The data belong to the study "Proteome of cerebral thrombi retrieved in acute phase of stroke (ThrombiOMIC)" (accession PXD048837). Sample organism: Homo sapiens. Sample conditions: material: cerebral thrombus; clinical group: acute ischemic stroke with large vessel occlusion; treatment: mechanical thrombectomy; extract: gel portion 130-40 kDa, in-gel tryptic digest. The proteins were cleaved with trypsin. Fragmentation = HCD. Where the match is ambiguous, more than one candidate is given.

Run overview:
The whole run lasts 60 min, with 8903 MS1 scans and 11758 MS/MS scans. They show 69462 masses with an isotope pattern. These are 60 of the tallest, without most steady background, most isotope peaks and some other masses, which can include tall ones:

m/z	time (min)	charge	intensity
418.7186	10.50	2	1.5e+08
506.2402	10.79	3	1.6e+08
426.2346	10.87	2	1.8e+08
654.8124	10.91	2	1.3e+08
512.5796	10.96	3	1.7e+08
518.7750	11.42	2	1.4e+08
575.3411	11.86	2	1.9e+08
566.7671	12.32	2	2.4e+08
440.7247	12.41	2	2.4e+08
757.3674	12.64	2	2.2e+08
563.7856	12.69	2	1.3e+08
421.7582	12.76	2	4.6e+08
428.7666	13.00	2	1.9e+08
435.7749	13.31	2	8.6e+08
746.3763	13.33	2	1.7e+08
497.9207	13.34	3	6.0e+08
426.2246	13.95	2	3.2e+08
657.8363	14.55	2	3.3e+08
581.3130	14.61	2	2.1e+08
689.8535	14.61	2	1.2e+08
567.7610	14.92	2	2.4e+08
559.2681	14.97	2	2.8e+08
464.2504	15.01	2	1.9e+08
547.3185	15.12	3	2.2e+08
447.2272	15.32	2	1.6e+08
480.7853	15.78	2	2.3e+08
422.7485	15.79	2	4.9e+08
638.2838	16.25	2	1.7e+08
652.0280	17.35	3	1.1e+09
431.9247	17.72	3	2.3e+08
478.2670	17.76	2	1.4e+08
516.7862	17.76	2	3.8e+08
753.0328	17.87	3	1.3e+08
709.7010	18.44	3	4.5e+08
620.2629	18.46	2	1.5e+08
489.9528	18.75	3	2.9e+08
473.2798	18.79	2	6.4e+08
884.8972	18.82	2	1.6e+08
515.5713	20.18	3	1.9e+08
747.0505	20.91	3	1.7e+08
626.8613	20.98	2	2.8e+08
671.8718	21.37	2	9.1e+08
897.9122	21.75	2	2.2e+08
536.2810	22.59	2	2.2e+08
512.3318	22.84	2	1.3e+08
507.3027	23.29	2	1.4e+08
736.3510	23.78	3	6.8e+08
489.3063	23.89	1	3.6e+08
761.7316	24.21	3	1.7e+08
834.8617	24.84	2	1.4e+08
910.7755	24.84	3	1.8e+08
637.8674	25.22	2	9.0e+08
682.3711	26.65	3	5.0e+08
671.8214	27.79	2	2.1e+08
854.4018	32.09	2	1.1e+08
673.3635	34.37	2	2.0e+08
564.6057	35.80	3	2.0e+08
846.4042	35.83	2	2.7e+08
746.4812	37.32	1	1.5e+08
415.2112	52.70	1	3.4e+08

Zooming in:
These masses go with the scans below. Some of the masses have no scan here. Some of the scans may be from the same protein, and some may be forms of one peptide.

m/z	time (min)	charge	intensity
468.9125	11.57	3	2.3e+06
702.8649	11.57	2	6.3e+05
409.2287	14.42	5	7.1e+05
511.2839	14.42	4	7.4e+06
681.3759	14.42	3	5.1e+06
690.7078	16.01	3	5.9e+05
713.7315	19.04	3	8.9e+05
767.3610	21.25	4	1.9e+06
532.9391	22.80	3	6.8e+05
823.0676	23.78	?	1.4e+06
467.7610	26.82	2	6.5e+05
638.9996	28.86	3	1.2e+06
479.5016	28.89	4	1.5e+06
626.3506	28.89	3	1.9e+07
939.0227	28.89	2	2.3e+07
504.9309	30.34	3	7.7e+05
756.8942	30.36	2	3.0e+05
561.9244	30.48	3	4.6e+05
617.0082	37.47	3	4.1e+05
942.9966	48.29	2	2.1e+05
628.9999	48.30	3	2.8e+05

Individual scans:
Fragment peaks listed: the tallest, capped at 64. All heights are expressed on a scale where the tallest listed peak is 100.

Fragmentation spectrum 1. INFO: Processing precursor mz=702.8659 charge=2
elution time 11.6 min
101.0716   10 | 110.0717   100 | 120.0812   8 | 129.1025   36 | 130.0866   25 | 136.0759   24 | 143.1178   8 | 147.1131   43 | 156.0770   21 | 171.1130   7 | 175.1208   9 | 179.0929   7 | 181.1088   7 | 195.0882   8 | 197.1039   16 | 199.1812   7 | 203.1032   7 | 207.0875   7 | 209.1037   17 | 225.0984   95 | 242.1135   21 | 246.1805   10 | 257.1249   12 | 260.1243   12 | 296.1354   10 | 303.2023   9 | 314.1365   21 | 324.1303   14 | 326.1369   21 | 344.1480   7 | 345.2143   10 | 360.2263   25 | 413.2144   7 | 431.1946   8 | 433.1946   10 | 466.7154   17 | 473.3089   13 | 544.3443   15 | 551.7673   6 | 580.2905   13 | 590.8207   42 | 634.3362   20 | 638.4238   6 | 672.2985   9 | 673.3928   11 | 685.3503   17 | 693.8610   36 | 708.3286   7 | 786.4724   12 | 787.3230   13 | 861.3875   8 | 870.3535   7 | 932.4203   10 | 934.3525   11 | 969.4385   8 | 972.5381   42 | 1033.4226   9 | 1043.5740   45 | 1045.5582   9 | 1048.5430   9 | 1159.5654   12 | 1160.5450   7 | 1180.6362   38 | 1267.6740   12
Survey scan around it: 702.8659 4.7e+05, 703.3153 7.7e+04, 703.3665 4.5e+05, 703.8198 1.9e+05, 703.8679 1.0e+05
Interpreted peaks:
147.1131	y1 +K
246.1805	y2 +V
303.2023	y3 +G
360.2263	y4 +G
473.3089	y5 +L
544.3443	y6 +A
673.3928	y7 +E
786.4724	y8 +L
972.5381	y10 +GE
1043.5740	y11 +A
1180.6362	y12 +H
590.8207	y12++
1267.6740	y13 +S
634.3362	y13++
225.0984	b2 +HS
433.1946	b4 +HA
861.3875	b8
431.1946	b8++
932.4203	b9 +A
466.7154	b9++
551.7673	b11++ +LG
129.1025	y1-H2O
130.0866	y1-NH3
207.0875	b2-H2O
344.1480	b3-H2O
197.1039	a2
693.8610	p-H2O++
143.1178	internal LG-CO
171.1130	internal LG
181.1088	internal HA-CO
209.1037	internal HA
296.1354	internal SHA
110.0717	Imm-H
Best match: HSHAGELEALGGVK
Est. probability: 99%

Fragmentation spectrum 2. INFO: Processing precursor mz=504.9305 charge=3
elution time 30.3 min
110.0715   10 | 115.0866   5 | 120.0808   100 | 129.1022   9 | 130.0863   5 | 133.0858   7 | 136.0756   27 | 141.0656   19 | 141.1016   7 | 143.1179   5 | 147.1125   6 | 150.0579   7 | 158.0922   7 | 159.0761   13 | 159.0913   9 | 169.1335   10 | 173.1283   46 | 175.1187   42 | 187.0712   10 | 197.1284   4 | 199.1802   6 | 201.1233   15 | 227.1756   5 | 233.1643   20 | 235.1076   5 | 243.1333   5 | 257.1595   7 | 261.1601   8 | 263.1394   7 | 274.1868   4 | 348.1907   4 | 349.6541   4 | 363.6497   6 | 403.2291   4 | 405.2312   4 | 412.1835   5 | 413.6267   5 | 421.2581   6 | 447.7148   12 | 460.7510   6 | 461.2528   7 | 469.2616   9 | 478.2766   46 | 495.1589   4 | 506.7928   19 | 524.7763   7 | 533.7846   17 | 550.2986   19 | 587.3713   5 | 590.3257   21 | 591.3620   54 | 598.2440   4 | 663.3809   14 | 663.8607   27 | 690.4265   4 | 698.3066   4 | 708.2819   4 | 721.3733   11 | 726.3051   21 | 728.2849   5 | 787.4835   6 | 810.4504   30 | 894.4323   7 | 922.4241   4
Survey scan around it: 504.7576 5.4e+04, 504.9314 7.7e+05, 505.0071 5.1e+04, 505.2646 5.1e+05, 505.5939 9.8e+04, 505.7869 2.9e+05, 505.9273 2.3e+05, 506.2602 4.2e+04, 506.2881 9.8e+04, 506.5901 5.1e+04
Interpreted peaks:
175.1187	y1 +R
274.1868	y2 +V
421.2581	y3 +F
478.2766	y4 +G
591.3620	y5 +L
690.4265	y6 +V
787.4835	y7 +P
533.7846	y9++ +E(na)Q
590.3257	y10++ +L
663.8607	y11++ +F
721.3733	y12++ +D
187.0712	b2 +AD
598.2440	b5 +FLE(na)
726.3051	b6 +Q
922.4241	b8 +PV
158.0922	y1-NH3
257.1595	y2-NH3
461.2528	y4-NH3
524.7763	y9-H2O++
159.0761	a2
698.3066	a6
894.4323	a8
169.1335	internal PV-CO
197.1284	internal PV
233.1643	internal FL-CO
261.1601	internal FL
412.1835	internal FLE(na)
120.0808	Imm-F
Best match: ADFLEQPVLGFVR with a sodium ion in place of a proton (+21.982 Da); the site is not settled
Est. probability: 90%

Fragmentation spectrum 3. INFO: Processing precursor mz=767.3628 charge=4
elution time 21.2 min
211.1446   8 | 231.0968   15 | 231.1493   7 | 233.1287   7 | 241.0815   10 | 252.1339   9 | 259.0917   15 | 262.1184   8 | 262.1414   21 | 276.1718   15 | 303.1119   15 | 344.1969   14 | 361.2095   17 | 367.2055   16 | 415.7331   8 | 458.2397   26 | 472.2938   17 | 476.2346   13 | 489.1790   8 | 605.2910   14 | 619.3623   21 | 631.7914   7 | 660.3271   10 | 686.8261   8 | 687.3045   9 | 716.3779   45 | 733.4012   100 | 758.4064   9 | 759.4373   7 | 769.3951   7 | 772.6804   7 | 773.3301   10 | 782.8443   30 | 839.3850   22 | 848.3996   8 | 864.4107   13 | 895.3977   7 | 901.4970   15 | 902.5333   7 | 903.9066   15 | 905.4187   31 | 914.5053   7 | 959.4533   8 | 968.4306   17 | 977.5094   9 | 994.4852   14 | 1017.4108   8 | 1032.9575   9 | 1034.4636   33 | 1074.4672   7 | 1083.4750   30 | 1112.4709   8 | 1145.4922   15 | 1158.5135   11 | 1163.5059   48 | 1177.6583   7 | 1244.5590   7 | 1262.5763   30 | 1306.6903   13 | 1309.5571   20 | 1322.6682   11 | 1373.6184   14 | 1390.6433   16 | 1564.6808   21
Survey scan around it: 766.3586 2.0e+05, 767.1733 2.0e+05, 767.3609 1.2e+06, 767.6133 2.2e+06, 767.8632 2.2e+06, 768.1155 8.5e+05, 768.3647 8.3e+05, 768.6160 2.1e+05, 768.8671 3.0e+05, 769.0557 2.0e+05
Interpreted peaks:
262.1414	y2 +DK
361.2095	y3 +V
476.2346	y4 +D
848.3996	y7 +DKE
905.4187	y8 +G
1034.4636	y9 +E
1163.5059	y10 +E
1262.5763	y11 +V
631.7914	y11++
1390.6433	y12 +Q
1564.6808	y13 +C(pam)
782.8443	y13++
839.3850	y14++ +L
903.9066	y15++ +E
968.4306	y16++ +E
1032.9575	y17++ +E
1083.4750	y18++ +T
276.1718	b2 +KF
472.2938	b4 +PV
619.3623	b5 +F
733.4012	b6 +N
367.2055	b6++
415.7331	b7++ +P
901.4970	b8 +A
864.4107	b22+++
1145.4922	y10-H2O
1244.5590	y11-H2O
1373.6184	y12-NH3
687.3045	y12-NH3++
895.3977	y15-NH3++
1074.4672	y18-H2O++
716.3779	b6-NH3
686.8261	b12-NH3++
231.0968	internal TE
241.0815	internal EE-H2O
259.0917	internal EE
262.1184	internal FN
303.1119	internal C(pam)Q
344.1969	internal FPV
458.2397	internal PVFN
Best match: KFPVFNPATEEELC(pam)QVEEGDKEDVDK
Est. probability: 99%

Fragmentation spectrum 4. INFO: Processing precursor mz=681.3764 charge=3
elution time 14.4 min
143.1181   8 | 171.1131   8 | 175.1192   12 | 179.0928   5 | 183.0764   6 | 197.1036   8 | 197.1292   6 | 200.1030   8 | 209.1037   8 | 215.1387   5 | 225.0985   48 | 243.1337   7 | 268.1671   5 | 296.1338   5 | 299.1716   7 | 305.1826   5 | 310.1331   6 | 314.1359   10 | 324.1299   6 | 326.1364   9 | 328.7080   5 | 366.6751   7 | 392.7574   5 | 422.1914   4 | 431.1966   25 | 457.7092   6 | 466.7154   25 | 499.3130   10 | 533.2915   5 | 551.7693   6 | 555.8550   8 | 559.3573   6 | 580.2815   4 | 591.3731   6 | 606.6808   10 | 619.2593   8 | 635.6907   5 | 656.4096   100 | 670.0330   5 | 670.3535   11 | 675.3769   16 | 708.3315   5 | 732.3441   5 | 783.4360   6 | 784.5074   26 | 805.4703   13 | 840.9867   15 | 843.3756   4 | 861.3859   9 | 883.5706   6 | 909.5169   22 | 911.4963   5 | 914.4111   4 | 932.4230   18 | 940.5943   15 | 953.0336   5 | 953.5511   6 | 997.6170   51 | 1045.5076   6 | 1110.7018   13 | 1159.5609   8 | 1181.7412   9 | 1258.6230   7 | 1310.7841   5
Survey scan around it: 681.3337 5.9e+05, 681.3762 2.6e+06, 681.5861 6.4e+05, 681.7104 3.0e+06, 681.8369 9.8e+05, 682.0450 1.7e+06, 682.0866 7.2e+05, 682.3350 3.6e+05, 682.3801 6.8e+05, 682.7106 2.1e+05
Against scan 1, the neutral mass is about 637.39 Da heavier. Shared peaks include scan 1's b2, b8, b8++, b9, b9++ and b11++. Shifted by that mass: that scan's y1 to 784.5074 (y7 here), y2 to 883.5706 (y8 here), y3 to 940.5943 (y9 here), y4 to 997.6170 (y10 here), y5 to 1110.7018 (y11 here).
Interpreted peaks:
175.1192	y1 +R
559.3573	y5
656.4096	y6 +P
328.7080	y6++
784.5074	y7 +K
392.7574	y7++
883.5706	y8 +V
940.5943	y9 +G
997.6170	y10 +G
499.3130	y10++
1110.7018	y11 +L
555.8550	y11++
1181.7412	y12 +A
591.3731	y12++
1310.7841	y13 +E
805.4703	y16++ +GEL
840.9867	y17++ +A
909.5169	y18++ +H
606.6808	y18+++
953.0336	y19++ +S
635.6907	y19+++
225.0985	b2 +HS
619.2593	b6
310.1331	b6++
732.3441	b7 +L
366.6751	b7++
861.3859	b8 +E
431.1966	b8++
932.4230	b9 +A
466.7154	b9++
1045.5076	b10 +L
551.7693	b11++ +G
1159.5609	b12 +G
580.2815	b12++
1258.6230	b13 +V
843.3756	b8-H2O
422.1914	b8-H2O++
914.4111	b9-H2O
457.7092	b9-H2O++
197.1036	a2
675.3769	p-H2O+++
143.1181	internal LG-CO
171.1131	internal LG
197.1292	internal LT-H2O
209.1037	internal HA
215.1387	internal LT
243.1337	internal EL
268.1671	internal PAV
296.1338	internal SHA
299.1716	internal ALGG
Best match: HSHAGELEALGGVKPAVLTR
Est. probability: 99%

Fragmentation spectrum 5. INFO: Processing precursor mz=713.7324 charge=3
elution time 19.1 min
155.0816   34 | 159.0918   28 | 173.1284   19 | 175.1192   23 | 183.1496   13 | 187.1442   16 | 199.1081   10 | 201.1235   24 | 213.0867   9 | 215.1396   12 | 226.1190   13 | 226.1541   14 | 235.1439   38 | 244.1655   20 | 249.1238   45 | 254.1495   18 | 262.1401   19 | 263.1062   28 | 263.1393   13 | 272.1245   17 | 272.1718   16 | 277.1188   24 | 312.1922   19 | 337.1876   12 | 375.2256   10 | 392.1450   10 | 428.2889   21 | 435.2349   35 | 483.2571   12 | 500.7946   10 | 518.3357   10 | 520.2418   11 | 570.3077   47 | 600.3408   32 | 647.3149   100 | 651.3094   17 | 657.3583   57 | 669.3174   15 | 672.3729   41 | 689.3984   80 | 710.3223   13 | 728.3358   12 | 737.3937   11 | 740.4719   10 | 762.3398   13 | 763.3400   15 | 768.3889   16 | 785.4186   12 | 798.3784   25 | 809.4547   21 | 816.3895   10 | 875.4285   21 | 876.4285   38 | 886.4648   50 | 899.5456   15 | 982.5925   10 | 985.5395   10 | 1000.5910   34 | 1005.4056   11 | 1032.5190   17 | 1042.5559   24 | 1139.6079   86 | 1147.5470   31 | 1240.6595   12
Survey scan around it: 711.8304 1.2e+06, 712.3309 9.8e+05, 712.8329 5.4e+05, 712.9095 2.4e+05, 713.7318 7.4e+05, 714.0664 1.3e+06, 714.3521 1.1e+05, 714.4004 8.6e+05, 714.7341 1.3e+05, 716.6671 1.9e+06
Interpreted peaks:
262.1401	y2 +DK
375.2256	y3 +I
600.3408	y5 +PQ
657.3583	y6 +G
785.4186	y7 +Q
886.4648	y8 +T
985.5395	y9 +V
1042.5559	y10 +G
1139.6079	y11 +P
570.3077	y11++
1240.6595	y12 +T
518.3357	b4
689.3984	b6 +GN
899.5456	b8 +PL
1000.5910	b9 +T
500.7946	b9++
768.3889	y7-NH3
672.3729	b6-NH3
254.1495	internal PGV
312.1922	internal PLT
483.2571	internal PGVTQ
Best match: KYILGNPLTPGVTQGPQIDK
Est. probability: 99%

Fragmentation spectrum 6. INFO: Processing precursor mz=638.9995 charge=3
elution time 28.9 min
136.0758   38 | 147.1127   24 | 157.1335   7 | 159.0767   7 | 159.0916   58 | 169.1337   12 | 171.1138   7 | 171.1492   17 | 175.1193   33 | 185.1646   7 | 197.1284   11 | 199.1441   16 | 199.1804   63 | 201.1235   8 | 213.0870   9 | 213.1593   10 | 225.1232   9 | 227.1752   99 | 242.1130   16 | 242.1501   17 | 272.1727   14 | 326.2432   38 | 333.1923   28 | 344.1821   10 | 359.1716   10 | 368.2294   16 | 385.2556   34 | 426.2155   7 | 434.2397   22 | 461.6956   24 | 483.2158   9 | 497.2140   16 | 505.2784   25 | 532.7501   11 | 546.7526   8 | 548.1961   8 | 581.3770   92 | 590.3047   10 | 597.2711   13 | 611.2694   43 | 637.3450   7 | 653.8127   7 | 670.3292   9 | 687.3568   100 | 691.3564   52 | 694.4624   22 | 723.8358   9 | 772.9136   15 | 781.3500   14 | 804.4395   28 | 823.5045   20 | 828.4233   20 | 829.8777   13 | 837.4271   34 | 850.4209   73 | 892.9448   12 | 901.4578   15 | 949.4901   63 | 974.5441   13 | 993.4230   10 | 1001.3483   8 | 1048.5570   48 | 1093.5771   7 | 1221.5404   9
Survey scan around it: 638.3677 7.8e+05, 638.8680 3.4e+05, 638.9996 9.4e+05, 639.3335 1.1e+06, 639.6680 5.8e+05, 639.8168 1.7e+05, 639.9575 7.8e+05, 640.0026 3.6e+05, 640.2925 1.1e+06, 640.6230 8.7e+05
Interpreted peaks:
175.1193	y1 +R
385.2556	y3 +PI
581.3770	y5 +PV
694.4624	y6 +L
823.5045	y7 +E
637.3450	y11++
837.4271	y15++
901.4578	y16++ +Q
242.1501	b2 +LQ
993.4230	b9
1221.5404	b11 +VE
368.2294	y3-NH3
828.4233	y15-H2O++
892.9448	y16-NH3++
225.1232	b2-NH3
Best match: LQEAAELEAVELPVPIR, carrying a calcium ion in place of two protons (+37.947 Da) at an undetermined site
Est. probability: 90%

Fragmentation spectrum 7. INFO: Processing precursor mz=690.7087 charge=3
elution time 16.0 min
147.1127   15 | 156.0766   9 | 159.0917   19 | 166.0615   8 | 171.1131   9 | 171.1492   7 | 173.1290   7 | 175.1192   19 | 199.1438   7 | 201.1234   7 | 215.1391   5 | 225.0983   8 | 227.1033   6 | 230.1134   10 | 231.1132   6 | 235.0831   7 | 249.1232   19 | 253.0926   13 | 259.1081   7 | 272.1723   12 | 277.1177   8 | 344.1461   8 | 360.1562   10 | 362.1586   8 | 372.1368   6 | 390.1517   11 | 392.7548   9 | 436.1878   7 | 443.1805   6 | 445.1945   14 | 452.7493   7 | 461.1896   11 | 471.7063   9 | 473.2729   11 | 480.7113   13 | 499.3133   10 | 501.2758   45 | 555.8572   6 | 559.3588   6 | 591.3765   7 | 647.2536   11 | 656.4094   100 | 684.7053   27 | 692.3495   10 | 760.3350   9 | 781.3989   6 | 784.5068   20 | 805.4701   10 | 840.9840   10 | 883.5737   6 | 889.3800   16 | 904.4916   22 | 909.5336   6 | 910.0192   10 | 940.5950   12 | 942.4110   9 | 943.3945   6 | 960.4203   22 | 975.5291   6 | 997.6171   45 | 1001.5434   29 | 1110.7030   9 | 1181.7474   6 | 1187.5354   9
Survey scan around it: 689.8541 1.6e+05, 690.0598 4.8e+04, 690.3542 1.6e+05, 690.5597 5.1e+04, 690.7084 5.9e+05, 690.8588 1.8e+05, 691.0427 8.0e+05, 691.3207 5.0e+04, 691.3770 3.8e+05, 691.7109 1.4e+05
Compared with scan 4, the neutral mass is about 28.00 Da heavier. The peaks in common include scan 4's y10, y10++, y11, y11++, y12, y12++, y16++ and y17++. Moved by the same mass, divided by the ion's charge: that scan's b2 to 253.0926, b6 to 647.2536, b7 to 760.3350, b8 to 889.3800, b8++ to 445.1945.
Interpreted peaks:
175.1192	y1 +R
559.3588	y5
656.4094	y6 +P
784.5068	y7 +K
392.7548	y7++
883.5737	y8 +V
940.5950	y9 +G
997.6171	y10 +G
499.3133	y10++
1110.7030	y11 +L
555.8572	y11++
1181.7474	y12 +A
591.3765	y12++
805.4701	y16++
840.9840	y17++ +A
166.0615	b1 +(fo)-H
253.0926	b2 +S
390.1517	b3 +H
461.1896	b4 +A
647.2536	b6 +GE
760.3350	b7 +L
889.3800	b8 +E
445.1945	b8++
960.4203	b9 +A
480.7113	b9++
1187.5354	b12 +LGG
235.0831	b2-H2O
372.1368	b3-H2O
443.1805	b4-H2O
436.1878	b8-H2O++
942.4110	b9-H2O
471.7063	b9-H2O++
225.0983	a2
362.1586	a3
684.7053	p-H2O+++
171.1131	internal LG
215.1391	internal LT
Best match: (fo)-HSHAGELEALGGVKPAVLTR
Est. probability: 70%
Alternatives: HS(fo)HAGELEALGGVKPAVLTR (15%)

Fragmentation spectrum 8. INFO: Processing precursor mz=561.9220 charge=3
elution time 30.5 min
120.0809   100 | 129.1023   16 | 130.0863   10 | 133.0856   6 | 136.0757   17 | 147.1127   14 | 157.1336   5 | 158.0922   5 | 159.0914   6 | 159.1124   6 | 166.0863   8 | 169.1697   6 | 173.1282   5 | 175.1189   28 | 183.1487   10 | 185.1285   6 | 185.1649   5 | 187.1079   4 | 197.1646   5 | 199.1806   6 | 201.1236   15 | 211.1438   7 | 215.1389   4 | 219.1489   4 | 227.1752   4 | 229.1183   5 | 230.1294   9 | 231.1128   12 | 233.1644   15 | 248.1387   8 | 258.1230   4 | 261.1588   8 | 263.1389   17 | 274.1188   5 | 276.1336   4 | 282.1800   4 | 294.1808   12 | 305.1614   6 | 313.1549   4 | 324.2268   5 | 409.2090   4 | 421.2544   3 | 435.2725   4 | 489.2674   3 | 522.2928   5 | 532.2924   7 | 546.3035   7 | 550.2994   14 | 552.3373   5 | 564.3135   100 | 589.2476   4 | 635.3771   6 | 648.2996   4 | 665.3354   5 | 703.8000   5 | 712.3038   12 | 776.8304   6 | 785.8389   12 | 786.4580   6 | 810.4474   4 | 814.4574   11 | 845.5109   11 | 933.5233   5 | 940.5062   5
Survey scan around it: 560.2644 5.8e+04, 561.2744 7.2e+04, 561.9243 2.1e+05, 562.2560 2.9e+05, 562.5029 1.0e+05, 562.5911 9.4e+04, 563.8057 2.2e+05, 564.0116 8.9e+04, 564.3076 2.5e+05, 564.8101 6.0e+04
Interpreted peaks:
175.1189	y1 +R
421.2544	y3 +FV
550.2994	y4 +E
712.3038	y11++
785.8389	y12++ +F
261.1588	b2 +IF
489.2674	b4 +VE
158.0922	y1-NH3
532.2924	y4-H2O
648.2996	y5-NH3
589.2476	y9-H2O++
776.8304	y12-H2O++
233.1644	a2
120.0809	Imm-F
136.0757	Imm-Y
Best match: IFVEESIYDEFVR, carrying a calcium ion in place of two protons (+37.947 Da) at an undetermined site
Est. probability: 90%

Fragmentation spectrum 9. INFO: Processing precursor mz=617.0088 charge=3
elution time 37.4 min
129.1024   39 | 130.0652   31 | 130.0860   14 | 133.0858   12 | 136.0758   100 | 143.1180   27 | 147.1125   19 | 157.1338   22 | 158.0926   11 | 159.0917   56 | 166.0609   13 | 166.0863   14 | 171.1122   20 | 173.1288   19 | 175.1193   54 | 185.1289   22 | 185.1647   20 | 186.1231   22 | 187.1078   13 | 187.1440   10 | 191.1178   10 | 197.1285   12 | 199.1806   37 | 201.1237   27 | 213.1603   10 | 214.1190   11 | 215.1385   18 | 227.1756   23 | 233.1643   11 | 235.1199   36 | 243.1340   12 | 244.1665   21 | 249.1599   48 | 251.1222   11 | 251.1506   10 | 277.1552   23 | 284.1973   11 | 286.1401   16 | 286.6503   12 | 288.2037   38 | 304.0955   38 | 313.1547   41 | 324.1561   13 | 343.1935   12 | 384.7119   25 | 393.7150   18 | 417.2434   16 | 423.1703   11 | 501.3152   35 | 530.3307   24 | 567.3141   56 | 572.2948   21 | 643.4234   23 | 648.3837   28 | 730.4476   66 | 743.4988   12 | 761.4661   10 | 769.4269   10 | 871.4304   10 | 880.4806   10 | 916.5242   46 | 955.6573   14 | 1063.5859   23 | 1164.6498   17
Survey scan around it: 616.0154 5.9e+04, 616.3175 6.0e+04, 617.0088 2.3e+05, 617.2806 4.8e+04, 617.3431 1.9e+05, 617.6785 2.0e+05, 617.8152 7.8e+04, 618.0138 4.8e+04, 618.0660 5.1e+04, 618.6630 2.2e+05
Interpreted peaks:
175.1193	y1 +R
288.2037	y2 +L
417.2434	y3 +E
530.3307	y4 +L
643.4234	y5 +L
730.4476	y6 +S
916.5242	y7 +W
1063.5859	y8 +F
1164.6498	y9 +T
235.1199	b2 +PH
572.2948	b5 +LSH
286.6503	b5++
343.1935	b6++ +L
393.7150	b7++ +T
158.0926	y1-NH3
384.7119	b7-H2O++
159.0917	Imm-W
Best match: PHLSHLTFWSLLELR
Est. probability: 99%

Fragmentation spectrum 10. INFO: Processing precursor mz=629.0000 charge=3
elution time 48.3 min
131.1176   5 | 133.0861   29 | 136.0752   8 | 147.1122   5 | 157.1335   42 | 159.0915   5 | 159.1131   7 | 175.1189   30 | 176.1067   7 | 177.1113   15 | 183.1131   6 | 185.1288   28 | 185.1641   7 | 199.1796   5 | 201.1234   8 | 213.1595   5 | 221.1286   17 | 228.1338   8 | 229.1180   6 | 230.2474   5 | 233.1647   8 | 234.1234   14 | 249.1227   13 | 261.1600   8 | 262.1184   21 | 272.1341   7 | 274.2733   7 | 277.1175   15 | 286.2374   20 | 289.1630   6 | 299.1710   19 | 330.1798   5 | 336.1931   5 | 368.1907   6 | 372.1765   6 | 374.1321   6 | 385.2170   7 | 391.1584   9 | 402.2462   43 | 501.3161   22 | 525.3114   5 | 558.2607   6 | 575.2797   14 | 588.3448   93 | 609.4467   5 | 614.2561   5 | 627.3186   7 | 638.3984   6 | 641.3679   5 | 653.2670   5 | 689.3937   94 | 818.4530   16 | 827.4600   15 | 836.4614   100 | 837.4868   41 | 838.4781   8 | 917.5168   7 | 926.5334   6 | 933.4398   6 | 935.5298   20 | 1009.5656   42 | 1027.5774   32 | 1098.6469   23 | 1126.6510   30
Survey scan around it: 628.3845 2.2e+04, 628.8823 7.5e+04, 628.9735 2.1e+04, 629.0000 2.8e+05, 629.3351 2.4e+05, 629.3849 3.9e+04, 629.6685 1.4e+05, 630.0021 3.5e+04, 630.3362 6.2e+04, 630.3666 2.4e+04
Interpreted peaks:
175.1189	y1 +R
289.1630	y2 +N
402.2462	y3 +L
501.3161	y4 +V
588.3448	y5 +S
689.3937	y6 +T
836.4614	y7 +F
935.5298	y8 +V
185.1288	b2 +AL
299.1710	b3 +N
575.2797	b5 +FE
272.1341	y2-NH3
385.2170	y3-NH3
336.1931	y6-H2O++
818.4530	y7-H2O
917.5168	y8-H2O
558.2607	b5-NH3
933.4398	b8-NH3
157.1335	a2
185.1641	internal LV-CO
201.1234	internal DL-CO
213.1595	internal LV
221.1286	internal FT-CO
228.1338	internal LN
229.1180	internal DL
234.1234	internal NF-CO
249.1227	internal FT
262.1184	internal NF
277.1175	internal FE
391.1584	internal NFE
Best match: ALNFEFDLVFTSVLNR
Est. probability: 99%

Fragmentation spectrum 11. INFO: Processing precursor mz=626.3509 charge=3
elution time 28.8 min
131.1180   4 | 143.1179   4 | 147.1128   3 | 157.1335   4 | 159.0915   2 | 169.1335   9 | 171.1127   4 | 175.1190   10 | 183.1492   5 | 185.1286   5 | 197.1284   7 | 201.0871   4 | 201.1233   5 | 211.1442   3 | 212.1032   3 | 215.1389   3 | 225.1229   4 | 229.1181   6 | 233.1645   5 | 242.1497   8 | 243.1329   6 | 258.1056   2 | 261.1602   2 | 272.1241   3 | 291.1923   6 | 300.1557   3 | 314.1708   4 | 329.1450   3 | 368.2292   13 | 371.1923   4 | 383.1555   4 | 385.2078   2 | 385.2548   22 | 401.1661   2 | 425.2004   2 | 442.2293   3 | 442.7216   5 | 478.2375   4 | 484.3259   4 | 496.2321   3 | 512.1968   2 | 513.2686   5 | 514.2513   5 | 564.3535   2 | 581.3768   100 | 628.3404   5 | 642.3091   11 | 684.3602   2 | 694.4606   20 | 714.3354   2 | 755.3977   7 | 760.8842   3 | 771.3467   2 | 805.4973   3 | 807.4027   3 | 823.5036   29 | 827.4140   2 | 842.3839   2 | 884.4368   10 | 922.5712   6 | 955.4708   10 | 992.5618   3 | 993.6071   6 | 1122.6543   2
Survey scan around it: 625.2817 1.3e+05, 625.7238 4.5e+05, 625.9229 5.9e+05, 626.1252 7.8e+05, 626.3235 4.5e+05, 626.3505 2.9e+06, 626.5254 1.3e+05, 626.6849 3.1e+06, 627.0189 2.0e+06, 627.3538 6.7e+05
Compared with scan 6, the neutral mass is about 37.95 Da lighter. Shared peaks include scan 6's b2, y1, y3, y5, y6 and y7. Moved by the same mass: that scan's b9 to 955.4708.
Interpreted peaks:
175.1190	y1 +R
385.2548	y3 +PI
484.3259	y4 +V
581.3768	y5 +P
291.1923	y5++
694.4606	y6 +L
823.5036	y7 +E
922.5712	y8 +V
993.6071	y9 +A
1122.6543	y10 +E
242.1497	b2 +LQ
371.1923	b3 +E
442.2293	b4 +A
513.2686	b5 +A
642.3091	b6 +E
755.3977	b7 +L
884.4368	b8 +E
955.4708	b9 +A
368.2292	y3-NH3
564.3535	y5-NH3
805.4973	y7-H2O
225.1229	b2-NH3
425.2004	b4-NH3
143.1179	internal AV-CO
169.1335	internal PV-CO
171.1127	internal AV
183.1492	internal LP-CO
197.1284	internal PV
201.0871	internal EA
201.1233	internal VE-CO
211.1442	internal LP
215.1389	internal EL-CO
229.1181	internal VE
243.1329	internal EL
272.1241	internal EAA
300.1557	internal EAV
314.1708	internal AEL
329.1450	internal QEA
385.2078	internal AAEL
401.1661	internal EAAE
Best match: LQEAAELEAVELPVPIR
Est. probability: 99%

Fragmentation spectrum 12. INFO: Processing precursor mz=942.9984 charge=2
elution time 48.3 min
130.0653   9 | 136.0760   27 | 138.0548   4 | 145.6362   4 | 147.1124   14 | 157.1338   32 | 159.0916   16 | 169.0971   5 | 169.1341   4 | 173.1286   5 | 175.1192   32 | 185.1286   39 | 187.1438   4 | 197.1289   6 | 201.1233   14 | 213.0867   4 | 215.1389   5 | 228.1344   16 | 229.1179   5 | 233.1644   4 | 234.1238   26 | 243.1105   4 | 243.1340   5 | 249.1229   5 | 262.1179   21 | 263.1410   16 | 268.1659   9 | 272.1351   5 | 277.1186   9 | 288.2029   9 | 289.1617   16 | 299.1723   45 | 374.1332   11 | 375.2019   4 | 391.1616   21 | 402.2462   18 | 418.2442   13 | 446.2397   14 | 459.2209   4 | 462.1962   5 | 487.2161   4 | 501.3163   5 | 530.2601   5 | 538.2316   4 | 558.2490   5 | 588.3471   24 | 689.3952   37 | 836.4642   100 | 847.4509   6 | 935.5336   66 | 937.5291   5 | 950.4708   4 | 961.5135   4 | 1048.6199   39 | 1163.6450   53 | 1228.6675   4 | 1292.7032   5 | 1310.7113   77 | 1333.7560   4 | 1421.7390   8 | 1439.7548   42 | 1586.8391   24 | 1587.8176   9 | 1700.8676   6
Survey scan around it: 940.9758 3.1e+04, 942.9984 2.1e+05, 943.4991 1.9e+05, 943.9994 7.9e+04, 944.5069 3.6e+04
Same neutral mass as scan 10, at another charge and at about the same time. The peaks in common include scan 10's y1, y2, y3, y4, y5, y6, y7 and y8.
Interpreted peaks:
175.1192	y1 +R
289.1617	y2 +N
402.2462	y3 +L
501.3163	y4 +V
588.3471	y5 +S
689.3952	y6 +T
836.4642	y7 +F
935.5336	y8 +V
1048.6199	y9 +L
1163.6450	y10 +D
1310.7113	y11 +F
1439.7548	y12 +E
1700.8676	y14 +NF
185.1286	b2 +AL
299.1723	b3 +N
446.2397	b4 +F
950.4708	b8
272.1351	y2-NH3
1292.7032	y11-H2O
1421.7390	y12-H2O
157.1338	a2
418.2442	a4
201.1233	internal DL-CO
228.1344	internal LN
229.1179	internal DL
234.1238	internal NF-CO
249.1229	internal FT
262.1179	internal NF
277.1186	internal FE
375.2019	internal LNF
391.1616	internal NFE
538.2316	internal NFEF
Best match: ALNFEFDLVFTSVLNR
Est. probability: 99%

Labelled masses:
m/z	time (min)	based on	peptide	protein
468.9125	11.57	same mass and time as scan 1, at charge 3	HSHAGELEALGGVK	SLC4A1
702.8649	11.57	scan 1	HSHAGELEALGGVK	SLC4A1
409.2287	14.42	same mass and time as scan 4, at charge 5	HSHAGELEALGGVKPAVLTR	SLC4A1
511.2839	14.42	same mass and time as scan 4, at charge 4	HSHAGELEALGGVKPAVLTR	SLC4A1
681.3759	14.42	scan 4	HSHAGELEALGGVKPAVLTR	SLC4A1
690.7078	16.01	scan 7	(fo)-HSHAGELEALGGVKPAVLTR (site uncertain)	SLC4A1
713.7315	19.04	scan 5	KYILGNPLTPGVTQGPQIDK	ALDH1A1
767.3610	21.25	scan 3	KFPVFNPATEEELC(pam)QVEEGDKEDVDK	ALDH1A1
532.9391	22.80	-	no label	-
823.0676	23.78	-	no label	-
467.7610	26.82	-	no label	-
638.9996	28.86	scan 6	LQEAAELEAVELPVPIR with a calcium ion in place of two protons (+37.947 Da) (unlocalised)	SLC4A1
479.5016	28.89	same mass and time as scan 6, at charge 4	LQEAAELEAVELPVPIR, carrying a calcium ion in place of two protons (+37.947 Da) at an undetermined site	SLC4A1
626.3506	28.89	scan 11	LQEAAELEAVELPVPIR	SLC4A1
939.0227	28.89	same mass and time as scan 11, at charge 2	LQEAAELEAVELPVPIR	SLC4A1
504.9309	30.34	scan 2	ADFLEQPVLGFVR with a sodium ion in place of a proton (+21.982 Da); the site is not settled	SLC4A1
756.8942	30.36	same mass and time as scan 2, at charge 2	ADFLEQPVLGFVR, carrying a sodium ion in place of a proton (+21.982 Da) at an undetermined site	SLC4A1
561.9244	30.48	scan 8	IFVEESIYDEFVR and a calcium ion in place of two protons (+37.947 Da), position not fixed by the fragments	ALDH1A1
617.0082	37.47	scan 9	PHLSHLTFWSLLELR	SLC4A1
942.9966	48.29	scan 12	ALNFEFDLVFTSVLNR	BPGM
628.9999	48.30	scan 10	ALNFEFDLVFTSVLNR	BPGM

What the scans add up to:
- Scans 1, 2, 4, 6, 7, 9 and 11: 5 peptides of Band 3 anion transport protein (SLC4A1, P02730). These scans cover residues 97-111, 161-180 and 234-263 of its 911 residues.
- Scans 3, 5 and 8: 3 peptides of Aldehyde dehydrogenase 1A1 (ALDH1A1, P00352). These scans cover residues 37-62, 309-321 and 329-348 of its 501 residues.